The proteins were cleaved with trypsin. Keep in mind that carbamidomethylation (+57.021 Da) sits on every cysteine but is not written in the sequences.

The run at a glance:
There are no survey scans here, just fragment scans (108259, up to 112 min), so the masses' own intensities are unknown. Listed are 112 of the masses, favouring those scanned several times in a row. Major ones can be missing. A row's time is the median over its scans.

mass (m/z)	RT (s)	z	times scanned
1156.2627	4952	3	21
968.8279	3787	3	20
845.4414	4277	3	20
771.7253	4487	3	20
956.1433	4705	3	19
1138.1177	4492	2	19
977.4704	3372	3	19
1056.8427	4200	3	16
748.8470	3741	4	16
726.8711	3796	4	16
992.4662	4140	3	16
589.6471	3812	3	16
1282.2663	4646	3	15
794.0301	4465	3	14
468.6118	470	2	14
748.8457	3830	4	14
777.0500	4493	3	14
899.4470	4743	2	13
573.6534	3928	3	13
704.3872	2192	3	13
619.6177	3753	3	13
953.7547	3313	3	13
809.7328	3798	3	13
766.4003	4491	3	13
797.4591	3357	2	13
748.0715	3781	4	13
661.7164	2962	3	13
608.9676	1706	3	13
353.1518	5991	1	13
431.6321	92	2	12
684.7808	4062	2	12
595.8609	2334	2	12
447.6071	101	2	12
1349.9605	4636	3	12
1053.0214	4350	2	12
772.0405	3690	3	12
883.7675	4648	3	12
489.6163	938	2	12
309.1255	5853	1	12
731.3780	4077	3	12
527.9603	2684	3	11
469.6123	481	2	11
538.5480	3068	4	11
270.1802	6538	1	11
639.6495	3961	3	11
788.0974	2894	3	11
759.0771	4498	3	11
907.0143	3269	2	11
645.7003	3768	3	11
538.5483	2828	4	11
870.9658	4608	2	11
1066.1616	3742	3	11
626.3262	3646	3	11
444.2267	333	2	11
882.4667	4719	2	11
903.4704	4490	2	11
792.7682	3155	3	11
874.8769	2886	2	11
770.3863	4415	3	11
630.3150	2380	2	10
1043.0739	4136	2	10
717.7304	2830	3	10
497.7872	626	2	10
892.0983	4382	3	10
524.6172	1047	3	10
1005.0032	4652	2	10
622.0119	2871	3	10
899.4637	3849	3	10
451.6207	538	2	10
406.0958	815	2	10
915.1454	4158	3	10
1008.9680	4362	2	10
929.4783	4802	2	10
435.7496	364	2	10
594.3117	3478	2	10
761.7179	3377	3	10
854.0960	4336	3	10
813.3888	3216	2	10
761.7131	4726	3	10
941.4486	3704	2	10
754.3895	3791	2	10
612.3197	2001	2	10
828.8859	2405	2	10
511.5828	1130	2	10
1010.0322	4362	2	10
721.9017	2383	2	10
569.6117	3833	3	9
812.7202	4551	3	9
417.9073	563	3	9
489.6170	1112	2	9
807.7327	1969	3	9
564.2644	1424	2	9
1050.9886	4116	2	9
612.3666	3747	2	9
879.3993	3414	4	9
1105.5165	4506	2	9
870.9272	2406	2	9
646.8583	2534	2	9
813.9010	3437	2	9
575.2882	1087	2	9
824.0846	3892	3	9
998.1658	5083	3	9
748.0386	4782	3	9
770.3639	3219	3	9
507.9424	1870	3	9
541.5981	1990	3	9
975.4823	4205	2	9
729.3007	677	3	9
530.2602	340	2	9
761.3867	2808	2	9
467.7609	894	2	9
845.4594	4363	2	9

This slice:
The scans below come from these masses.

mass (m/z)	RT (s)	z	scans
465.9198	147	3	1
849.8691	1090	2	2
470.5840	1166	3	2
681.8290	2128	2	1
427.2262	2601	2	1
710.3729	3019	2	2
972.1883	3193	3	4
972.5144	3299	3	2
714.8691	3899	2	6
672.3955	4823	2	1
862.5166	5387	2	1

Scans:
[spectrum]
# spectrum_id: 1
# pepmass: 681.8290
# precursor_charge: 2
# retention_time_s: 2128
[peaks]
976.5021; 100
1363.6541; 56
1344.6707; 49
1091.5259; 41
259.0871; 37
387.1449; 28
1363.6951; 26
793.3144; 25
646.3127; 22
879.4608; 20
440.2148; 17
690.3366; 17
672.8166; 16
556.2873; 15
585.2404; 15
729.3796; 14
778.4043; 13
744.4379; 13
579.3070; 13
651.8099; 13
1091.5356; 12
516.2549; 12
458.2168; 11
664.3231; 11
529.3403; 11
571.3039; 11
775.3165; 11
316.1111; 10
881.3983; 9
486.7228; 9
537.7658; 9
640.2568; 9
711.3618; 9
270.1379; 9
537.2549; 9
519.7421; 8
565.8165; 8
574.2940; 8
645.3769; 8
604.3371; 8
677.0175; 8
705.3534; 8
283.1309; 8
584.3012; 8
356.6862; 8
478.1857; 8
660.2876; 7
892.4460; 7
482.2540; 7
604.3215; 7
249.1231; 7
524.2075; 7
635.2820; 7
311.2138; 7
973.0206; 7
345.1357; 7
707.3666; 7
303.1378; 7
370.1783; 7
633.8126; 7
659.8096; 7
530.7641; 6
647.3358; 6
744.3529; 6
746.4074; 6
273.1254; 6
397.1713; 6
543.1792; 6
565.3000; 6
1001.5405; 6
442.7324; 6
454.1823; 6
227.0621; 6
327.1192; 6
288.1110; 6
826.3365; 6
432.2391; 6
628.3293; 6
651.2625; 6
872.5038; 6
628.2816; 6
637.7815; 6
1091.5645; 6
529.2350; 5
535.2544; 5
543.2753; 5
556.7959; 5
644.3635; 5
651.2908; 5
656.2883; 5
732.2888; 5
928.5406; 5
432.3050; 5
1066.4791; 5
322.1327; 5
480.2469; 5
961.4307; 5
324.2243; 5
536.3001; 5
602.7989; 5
Fragment assignments: 432.2391: y4, 579.3070: y5, 707.3666: y6, 778.4043: y7, 879.4608: y8, 976.5021: y9, 1091.5356: y10, 646.3127: y12++, 387.1449: b4, 585.2404: b6, 656.2883: b7, 690.3366: y6-NH3, 480.2469: y9-NH3++, 537.2549: y10-H2O++, 537.7658: y10-NH3++, 637.7815: y12-NH3++, 672.8166: prec-H2O++, 316.1111: int(AED)
Possible identities:
  AAEDPTAQFDGLK - 0.99

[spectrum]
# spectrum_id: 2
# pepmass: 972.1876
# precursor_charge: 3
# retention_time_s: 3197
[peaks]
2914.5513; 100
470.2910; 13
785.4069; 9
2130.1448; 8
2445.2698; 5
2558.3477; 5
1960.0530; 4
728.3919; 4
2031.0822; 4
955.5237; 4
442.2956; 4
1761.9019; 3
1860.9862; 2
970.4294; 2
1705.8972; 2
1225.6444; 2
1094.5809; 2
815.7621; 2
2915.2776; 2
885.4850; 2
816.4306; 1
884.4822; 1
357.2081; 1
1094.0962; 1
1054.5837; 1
Fragment assignments: 728.3919: y8, 785.4069: y9, 884.4822: y10, 955.5237: y11, 1054.5837: y12, 2445.2698: y25, 2558.3477: y26, 357.2081: b4, 470.2910: b5, 1761.9019: b17, 1860.9862: b18, 1960.0530: b19, 2031.0822: b20, 2130.1448: b21, 1094.0962: b22++, 2914.5513: prec, 885.4850: y10 iso1
Possible identities:
  SGIVLPGQAQEKPQQAEVVAVGPGGVVDGK - 0.90

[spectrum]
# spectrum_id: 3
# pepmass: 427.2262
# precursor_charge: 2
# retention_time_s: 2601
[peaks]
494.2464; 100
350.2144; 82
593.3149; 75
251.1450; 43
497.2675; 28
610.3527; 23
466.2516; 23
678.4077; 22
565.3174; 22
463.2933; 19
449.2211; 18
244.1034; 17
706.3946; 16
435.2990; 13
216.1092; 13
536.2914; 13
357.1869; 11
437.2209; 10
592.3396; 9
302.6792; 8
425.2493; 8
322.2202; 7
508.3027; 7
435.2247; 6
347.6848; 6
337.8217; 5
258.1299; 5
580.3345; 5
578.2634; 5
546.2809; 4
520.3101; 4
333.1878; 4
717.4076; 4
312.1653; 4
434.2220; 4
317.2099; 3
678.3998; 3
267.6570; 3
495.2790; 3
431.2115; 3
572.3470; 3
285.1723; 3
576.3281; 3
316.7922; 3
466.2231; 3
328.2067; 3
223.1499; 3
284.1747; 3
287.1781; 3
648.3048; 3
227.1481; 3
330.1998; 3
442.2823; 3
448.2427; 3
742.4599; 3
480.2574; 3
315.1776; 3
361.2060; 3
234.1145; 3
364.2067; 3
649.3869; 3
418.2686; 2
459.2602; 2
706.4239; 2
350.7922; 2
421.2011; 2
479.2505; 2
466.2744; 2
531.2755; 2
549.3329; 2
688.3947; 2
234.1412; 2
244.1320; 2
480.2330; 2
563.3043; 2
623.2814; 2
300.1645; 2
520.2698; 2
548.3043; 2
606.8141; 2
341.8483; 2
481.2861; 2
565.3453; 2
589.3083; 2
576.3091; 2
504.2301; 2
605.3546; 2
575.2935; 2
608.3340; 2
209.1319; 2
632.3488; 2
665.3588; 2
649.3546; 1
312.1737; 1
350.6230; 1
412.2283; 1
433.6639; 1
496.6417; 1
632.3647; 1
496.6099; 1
Fragment assignments: 497.2675: y4, 610.3527: y5, 244.1034: b2, 357.1869: b3, 494.2464: b4, 593.3149: b5, 706.3946: b6, 479.2505: y4-H2O, 592.3396: y5-H2O, 575.2935: b5-H2O, 688.3947: b6-H2O, 216.1092: a2, 466.2516: a4, 565.3174: a5, 678.3998: a6, 350.2144: int(IHV), 536.2914: int(WIHV)
Possible identities:
  GWIHVIE - 0.98

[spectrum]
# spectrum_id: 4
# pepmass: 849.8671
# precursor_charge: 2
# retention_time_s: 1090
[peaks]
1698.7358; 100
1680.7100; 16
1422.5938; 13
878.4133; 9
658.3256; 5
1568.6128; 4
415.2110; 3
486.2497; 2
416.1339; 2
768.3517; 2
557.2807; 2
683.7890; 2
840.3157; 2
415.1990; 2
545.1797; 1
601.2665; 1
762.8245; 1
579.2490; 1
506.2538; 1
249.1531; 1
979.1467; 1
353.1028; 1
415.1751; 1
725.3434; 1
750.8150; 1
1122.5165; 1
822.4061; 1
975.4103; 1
Fragment assignments: 415.2110: y3, 486.2497: y4, 557.2807: y5, 658.3256: y6, 878.4133: y8, 1422.5938: y13, 768.3517: y14++, 1698.7358: prec
Possible identities:
  YIGDENEGYTAAHMK - 0.99

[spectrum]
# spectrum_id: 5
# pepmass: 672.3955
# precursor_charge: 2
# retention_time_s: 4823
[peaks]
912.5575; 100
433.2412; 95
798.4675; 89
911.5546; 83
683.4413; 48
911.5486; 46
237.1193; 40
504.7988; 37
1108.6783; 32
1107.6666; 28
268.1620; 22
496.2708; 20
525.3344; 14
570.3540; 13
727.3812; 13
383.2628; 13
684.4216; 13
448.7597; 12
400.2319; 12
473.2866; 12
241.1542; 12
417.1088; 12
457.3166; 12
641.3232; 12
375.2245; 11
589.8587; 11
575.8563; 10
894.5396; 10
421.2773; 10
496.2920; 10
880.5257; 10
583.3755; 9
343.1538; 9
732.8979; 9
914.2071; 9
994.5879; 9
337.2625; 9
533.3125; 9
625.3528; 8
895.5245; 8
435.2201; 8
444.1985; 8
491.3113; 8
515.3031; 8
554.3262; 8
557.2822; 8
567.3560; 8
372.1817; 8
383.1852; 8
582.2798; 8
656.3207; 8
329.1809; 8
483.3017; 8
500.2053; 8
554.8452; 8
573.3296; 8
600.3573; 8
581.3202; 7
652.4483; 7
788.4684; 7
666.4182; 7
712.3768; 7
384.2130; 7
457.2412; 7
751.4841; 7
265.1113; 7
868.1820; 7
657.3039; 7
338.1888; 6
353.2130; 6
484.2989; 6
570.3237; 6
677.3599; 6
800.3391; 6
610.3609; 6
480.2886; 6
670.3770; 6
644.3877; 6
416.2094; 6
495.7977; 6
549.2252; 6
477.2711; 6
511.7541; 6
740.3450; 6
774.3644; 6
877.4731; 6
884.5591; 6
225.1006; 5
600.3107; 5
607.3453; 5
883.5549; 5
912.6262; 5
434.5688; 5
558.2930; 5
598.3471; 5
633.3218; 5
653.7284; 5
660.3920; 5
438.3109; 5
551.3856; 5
Fragment assignments: 237.1193: y2, 433.2412: y4, 570.3540: b5, 683.4413: b6, 798.4675: b7, 911.5546: b8, 504.7988: b9++, 1107.6666: b10, 589.8587: b11++, 607.3453: y11-NH3++, 337.2625: b3-H2O, 438.3109: b4-H2O, 666.4182: b6-NH3, 894.5396: b8-NH3, 495.7977: b9-H2O++, 496.2920: b9-NH3++, 883.5549: a8, 268.1620: int(PVA), 329.1809: int(ITN), 884.5591: a8 iso1, 1108.6783: b10 iso1
Possible identities:
  IKITNIDIPVAF - 0.99

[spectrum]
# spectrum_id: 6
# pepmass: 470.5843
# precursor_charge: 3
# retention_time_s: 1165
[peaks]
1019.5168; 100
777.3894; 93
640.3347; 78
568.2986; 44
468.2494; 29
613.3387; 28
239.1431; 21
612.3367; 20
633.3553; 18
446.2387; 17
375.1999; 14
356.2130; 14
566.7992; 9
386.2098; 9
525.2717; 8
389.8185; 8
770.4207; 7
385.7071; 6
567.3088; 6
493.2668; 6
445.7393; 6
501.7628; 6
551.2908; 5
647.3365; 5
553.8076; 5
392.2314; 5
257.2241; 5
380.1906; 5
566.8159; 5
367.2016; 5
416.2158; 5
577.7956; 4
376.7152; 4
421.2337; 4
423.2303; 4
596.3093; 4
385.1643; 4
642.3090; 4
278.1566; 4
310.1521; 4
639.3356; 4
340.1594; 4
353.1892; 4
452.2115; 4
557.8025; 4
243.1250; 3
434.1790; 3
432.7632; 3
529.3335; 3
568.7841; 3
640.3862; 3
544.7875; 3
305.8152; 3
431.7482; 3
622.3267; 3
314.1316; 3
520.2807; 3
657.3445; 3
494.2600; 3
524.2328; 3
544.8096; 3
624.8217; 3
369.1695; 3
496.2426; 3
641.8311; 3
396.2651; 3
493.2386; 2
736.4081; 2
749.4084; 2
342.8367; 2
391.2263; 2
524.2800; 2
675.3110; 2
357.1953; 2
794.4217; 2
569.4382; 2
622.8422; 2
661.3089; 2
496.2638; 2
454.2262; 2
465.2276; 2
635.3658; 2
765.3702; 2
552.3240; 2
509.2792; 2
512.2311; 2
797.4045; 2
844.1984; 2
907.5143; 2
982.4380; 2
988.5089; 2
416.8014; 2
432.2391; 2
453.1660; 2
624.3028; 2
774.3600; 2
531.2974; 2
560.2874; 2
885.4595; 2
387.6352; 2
Fragment assignments: 278.1566: y2, 520.2807: y4, 633.3553: y5, 770.4207: y6, 385.7071: y6++, 421.2337: y7++, 640.3347: b6, 777.3894: b7, 445.7393: b8++, 1019.5168: b9, 566.8159: b10++, 376.7152: y6-H2O++, 551.2908: b5-H2O, 622.3267: b6-H2O, 380.1906: b7-H2O++, 501.7628: b9-NH3++, 557.8025: b10-H2O++, 356.2130: int(IEL)
Possible identities:
  IRPDSAHIELMK - 0.95

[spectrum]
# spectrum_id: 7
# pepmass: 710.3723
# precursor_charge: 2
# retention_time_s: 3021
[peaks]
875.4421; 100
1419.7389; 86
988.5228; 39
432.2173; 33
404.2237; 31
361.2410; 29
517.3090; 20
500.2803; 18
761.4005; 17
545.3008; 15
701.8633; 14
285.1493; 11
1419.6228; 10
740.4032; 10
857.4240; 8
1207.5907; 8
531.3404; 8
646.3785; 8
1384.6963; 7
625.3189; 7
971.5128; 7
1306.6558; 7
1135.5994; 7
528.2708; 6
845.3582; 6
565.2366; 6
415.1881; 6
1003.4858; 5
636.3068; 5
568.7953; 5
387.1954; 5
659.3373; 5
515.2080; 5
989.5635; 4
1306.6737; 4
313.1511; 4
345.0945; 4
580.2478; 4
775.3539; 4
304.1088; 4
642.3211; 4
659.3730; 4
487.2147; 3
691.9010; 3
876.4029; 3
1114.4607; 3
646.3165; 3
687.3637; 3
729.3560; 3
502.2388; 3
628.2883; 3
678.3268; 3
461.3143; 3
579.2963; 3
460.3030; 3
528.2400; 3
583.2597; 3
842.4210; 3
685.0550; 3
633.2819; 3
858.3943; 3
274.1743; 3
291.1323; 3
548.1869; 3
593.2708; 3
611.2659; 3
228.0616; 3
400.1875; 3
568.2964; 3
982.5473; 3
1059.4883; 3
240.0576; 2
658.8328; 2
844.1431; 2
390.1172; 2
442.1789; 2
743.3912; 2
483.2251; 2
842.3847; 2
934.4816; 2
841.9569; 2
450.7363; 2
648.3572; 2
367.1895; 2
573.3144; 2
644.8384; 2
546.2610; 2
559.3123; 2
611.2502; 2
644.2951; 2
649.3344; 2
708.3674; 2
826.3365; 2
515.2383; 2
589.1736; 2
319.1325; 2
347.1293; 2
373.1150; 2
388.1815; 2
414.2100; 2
Fragment assignments: 361.2410: y3, 460.3030: y4, 531.3404: y5, 646.3785: y6, 761.4005: y7, 875.4421: y8, 988.5228: y9, 1135.5994: y10, 568.2964: y10++, 625.3189: y11++, 1306.6558: y12, 285.1493: b3, 432.2173: b4, 545.3008: b5, 659.3373: b6, 1059.4883: b10, 743.3912: y7-H2O, 857.4240: y8-H2O, 971.5128: y9-NH3, 644.8384: y12-H2O++, 414.2100: b4-H2O, 415.1881: b4-NH3, 528.2708: b5-NH3, 642.3211: b6-NH3, 404.2237: a4, 517.3090: a5, 701.8633: prec-NH3++, 1419.7389: prec
Possible identities:
  LGNFINDDAVLTK - 0.99

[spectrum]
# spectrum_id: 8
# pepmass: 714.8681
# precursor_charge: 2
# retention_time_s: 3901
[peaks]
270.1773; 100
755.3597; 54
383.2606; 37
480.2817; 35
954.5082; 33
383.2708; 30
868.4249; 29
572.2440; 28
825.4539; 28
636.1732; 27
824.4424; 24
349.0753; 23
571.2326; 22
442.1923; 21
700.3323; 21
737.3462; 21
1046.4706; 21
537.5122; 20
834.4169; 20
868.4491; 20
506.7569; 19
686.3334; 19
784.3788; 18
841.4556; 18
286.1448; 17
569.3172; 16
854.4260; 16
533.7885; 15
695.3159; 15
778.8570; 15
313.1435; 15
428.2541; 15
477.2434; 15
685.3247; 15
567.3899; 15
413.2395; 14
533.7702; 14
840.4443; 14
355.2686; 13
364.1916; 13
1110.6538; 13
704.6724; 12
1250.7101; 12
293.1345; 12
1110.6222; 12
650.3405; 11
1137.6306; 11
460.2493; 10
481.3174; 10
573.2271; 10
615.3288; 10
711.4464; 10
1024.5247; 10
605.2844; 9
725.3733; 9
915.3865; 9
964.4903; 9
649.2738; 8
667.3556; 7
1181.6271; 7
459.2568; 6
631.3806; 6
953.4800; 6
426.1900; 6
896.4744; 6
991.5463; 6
Fragment assignments: 605.2844: y5, 1046.4706: y9, 270.1773: b3, 383.2606: b4, 824.4424: b8, 953.4800: b9, 355.2686: a4
Possible identities:
  VAVIPTNEELAIC - 0.99

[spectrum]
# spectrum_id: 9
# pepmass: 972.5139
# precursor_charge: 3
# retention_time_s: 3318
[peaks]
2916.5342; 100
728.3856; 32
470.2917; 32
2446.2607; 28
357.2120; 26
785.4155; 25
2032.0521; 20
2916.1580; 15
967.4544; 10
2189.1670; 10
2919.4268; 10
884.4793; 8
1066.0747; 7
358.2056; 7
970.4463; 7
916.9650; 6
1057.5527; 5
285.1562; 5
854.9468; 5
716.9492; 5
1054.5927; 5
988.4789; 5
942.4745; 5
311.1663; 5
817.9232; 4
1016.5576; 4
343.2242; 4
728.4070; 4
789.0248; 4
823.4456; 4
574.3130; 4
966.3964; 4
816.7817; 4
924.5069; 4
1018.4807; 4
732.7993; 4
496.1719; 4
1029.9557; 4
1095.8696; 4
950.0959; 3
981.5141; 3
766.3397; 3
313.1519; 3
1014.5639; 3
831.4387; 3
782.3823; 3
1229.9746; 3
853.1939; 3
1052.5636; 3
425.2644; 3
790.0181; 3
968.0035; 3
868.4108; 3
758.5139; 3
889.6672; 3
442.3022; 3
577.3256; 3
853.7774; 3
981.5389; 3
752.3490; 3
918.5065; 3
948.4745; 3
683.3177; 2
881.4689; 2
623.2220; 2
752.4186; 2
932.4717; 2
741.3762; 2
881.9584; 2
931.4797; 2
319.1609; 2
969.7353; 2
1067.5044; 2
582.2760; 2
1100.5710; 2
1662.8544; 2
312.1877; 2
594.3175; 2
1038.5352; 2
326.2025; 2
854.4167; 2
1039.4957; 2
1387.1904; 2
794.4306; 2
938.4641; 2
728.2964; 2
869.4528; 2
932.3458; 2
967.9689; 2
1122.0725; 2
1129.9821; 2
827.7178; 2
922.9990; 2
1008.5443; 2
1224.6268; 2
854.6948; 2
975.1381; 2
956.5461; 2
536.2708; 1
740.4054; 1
Fragment assignments: 319.1609: y3, 574.3130: y6, 728.3856: y8, 785.4155: y9, 884.4793: y10, 1054.5927: y12, 577.3256: y13++, 918.5065: y19++, 2446.2607: y25, 357.2120: b4, 470.2917: b5, 752.4186: b8, 881.9584: b17++, 931.4797: b18++, 2032.0521: b20, 1016.5576: b20++, 1066.0747: b21++, 1038.5352: y21-NH3++, 1057.5527: b21-NH3++, 442.3022: a5
Possible identities:
  SGIVLPGQAQEKPQQ(+0.98)AEVVAVGPGGVVDGK - 0.40
  SGIVLPGQAQEKPQ(+0.98)QAEVVAVGPGGVVDGK - 0.35
  SGIVLPGQAQ(+0.98)EKPQQAEVVAVGPGGVVDGK - 0.10
  another sequence or form - 0.15
Too few site-determining ions to place the modification firmly.

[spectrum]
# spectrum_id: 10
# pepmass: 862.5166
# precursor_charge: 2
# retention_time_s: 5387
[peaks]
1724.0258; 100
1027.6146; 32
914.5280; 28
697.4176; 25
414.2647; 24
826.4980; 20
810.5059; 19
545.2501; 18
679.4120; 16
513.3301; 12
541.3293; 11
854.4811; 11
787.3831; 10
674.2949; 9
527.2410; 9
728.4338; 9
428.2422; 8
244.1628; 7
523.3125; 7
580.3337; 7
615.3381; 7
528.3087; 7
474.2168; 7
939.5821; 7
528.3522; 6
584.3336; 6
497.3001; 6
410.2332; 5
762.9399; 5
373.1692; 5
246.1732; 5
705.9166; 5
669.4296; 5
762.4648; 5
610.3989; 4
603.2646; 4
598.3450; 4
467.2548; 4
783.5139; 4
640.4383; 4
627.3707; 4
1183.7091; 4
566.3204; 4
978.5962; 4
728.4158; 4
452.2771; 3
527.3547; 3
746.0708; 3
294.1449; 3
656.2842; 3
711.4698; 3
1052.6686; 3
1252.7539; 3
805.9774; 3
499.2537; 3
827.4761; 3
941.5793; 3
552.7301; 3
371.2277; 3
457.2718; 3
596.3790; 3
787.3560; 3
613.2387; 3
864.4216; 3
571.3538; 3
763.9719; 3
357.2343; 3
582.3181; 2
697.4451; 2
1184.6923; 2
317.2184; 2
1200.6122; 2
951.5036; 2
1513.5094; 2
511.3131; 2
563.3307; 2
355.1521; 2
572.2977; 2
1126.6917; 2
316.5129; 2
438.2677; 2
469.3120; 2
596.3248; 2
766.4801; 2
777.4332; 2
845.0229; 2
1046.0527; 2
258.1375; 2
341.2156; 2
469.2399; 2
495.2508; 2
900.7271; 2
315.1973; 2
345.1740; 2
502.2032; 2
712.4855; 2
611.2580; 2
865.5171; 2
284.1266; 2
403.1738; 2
Fragment assignments: 244.1628: y2, 315.1973: y3, 414.2647: y4, 528.3087: y5, 615.3381: y6, 728.4338: y7, 914.5280: y9, 1027.6146: y10, 1126.6917: y11, 1183.7091: y12, 705.9166: y15++, 762.4648: y16++, 805.9774: y17++, 371.2277: b4, 428.2422: b5, 541.3293: b6, 598.3450: b7, 697.4176: b8, 810.5059: b9, 410.2332: b5-H2O, 580.3337: b7-H2O, 679.4120: b8-H2O, 978.5962: b11-H2O, 669.4296: a8, 1724.0258: prec, 341.2156: int(LGGL)
Possible identities:
  LSLGGLGVISVLSNVAPK - 0.99

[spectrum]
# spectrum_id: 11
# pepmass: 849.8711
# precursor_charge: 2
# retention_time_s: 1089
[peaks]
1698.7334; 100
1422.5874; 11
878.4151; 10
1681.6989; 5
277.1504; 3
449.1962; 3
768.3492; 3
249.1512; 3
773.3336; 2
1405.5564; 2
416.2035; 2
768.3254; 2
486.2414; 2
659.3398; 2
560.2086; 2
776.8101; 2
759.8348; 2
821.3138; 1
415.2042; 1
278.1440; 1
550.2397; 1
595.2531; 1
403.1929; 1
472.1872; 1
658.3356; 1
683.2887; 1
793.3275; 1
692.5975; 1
The same precursor as scan 4 and at about the same time. Recurring here: scan 4's y3, y4, y6, y8, y13 and y14++.
Fragment assignments: 415.2042: y3, 486.2414: y4, 658.3356: y6, 878.4151: y8, 683.2887: y12++, 1422.5874: y13, 768.3492: y14++, 277.1504: b2, 449.1962: b4, 821.3138: b7, 776.8101: b14++, 1405.5564: y13-NH3, 759.8348: y14-NH3++, 793.3275: a7, 1698.7334: prec
Possible identities:
  YIGDENEGYTAAHMK - 0.99

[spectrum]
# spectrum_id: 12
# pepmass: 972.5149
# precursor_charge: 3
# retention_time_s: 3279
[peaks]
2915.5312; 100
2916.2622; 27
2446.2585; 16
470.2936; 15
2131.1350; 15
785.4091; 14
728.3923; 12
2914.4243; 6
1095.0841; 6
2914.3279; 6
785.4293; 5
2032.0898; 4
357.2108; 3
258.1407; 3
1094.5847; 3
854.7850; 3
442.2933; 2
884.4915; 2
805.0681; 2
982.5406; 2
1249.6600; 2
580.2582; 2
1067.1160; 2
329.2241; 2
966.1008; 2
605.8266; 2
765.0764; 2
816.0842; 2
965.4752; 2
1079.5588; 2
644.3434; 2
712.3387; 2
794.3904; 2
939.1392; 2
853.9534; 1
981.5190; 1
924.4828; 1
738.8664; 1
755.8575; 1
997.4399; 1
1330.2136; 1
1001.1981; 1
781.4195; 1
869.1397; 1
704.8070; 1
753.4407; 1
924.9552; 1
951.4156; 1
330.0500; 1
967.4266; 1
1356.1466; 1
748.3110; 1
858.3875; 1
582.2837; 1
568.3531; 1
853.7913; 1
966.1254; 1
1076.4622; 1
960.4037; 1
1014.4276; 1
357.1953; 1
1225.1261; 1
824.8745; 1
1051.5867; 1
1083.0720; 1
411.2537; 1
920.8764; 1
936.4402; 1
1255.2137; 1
Fragment assignments: 728.3923: y8, 785.4091: y9, 884.4915: y10, 853.9534: y18++, 982.5406: y20++, 2446.2585: y25, 258.1407: b3, 357.2108: b4, 470.2936: b5, 2032.0898: b20, 2131.1350: b21, 1094.5847: b22++, 1249.6600: b26++, 2915.5312: prec, 1095.0841: b22++ iso1
Possible identities:
  SGIVLPGQAQ(+0.98)EKPQQAEVVAVGPGGVVDGK - 0.40
  SGIVLPGQ(+0.98)AQEKPQQAEVVAVGPGGVVDGK - 0.35
  another sequence or form - 0.25
Too few site-determining ions to place the modification firmly.

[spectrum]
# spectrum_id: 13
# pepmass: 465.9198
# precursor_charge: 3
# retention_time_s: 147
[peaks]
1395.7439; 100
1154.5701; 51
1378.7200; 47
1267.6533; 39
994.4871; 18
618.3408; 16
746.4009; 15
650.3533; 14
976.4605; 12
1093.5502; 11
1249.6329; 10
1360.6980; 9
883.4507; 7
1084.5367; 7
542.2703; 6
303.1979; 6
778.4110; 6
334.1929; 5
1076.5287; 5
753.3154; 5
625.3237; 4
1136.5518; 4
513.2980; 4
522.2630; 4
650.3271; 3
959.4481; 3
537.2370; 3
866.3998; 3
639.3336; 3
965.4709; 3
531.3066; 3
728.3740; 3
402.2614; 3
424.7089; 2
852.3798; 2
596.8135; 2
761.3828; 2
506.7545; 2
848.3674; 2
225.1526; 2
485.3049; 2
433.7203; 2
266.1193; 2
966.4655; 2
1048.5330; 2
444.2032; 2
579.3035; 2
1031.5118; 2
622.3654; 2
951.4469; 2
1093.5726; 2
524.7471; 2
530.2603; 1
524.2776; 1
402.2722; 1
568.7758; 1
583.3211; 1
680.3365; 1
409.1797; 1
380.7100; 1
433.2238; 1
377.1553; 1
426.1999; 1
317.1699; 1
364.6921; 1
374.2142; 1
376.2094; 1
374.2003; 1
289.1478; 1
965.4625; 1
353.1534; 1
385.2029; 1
Fragment assignments: no assignments
Possible identities: no reliable match

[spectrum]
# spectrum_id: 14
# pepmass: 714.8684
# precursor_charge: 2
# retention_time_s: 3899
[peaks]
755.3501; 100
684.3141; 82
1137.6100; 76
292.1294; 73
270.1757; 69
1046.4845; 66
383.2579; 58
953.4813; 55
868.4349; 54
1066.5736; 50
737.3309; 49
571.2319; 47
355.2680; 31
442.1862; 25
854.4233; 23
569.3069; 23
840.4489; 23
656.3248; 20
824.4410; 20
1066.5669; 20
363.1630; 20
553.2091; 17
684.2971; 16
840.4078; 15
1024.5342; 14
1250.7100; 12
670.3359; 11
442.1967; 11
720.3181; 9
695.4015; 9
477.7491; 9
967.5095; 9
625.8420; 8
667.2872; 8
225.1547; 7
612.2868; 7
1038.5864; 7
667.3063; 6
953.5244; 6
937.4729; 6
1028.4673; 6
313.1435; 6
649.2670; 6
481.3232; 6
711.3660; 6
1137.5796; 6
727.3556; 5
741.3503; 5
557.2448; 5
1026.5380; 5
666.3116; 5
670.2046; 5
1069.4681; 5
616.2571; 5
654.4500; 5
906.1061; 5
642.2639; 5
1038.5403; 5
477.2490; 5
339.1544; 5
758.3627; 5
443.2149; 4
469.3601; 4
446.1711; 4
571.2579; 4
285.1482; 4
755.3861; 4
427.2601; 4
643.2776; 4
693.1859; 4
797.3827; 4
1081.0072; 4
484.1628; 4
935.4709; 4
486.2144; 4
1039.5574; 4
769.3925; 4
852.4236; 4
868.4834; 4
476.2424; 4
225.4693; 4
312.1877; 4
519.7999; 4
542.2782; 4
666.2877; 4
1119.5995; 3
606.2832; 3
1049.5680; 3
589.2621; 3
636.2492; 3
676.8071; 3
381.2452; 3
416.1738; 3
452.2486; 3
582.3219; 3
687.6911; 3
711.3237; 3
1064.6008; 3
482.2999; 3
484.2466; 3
Same precursor as scan 8 and at about the same time. Shared peaks include that scan's b3, b4, b8, b9 and y9.
Fragment assignments: 292.1294: y2, 363.1630: y3, 476.2424: y4, 1046.4845: y9, 270.1757: b3, 383.2579: b4, 695.4015: b7, 824.4410: b8, 953.4813: b9, 1066.5736: b10, 1137.6100: b11, 1250.7100: b12, 1028.4673: y9-H2O, 935.4709: b9-H2O, 1049.5680: b10-NH3, 1119.5995: b11-H2O, 355.2680: a4, 312.1877: int(IPT), 381.2452: int(AVIP), 442.1862: int(PTNE), 486.2144: int(NEEL), 571.2319: int(PTNEE), 684.3141: int(PTNEEL)
Possible identities:
  VAVIPTNEELAIC - 0.99

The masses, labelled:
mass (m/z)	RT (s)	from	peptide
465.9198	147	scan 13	unlabelled
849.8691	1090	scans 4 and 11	YIGDENEGYTAAHMK
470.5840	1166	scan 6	IRPDSAHIELMK
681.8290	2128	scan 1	AAEDPTAQFDGLK
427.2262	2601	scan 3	GWIHVIE
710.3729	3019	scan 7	LGNFINDDAVLTK
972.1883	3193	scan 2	SGIVLPGQAQEKPQQAEVVAVGPGGVVDGK
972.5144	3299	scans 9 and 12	SGIVLPGQAQ(+0.98)EKPQQAEVVAVGPGGVVDGK (only a guess)
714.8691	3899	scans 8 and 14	VAVIPTNEELAIC
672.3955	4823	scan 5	IKITNIDIPVAF
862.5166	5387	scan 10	LSLGGLGVISVLSNVAPK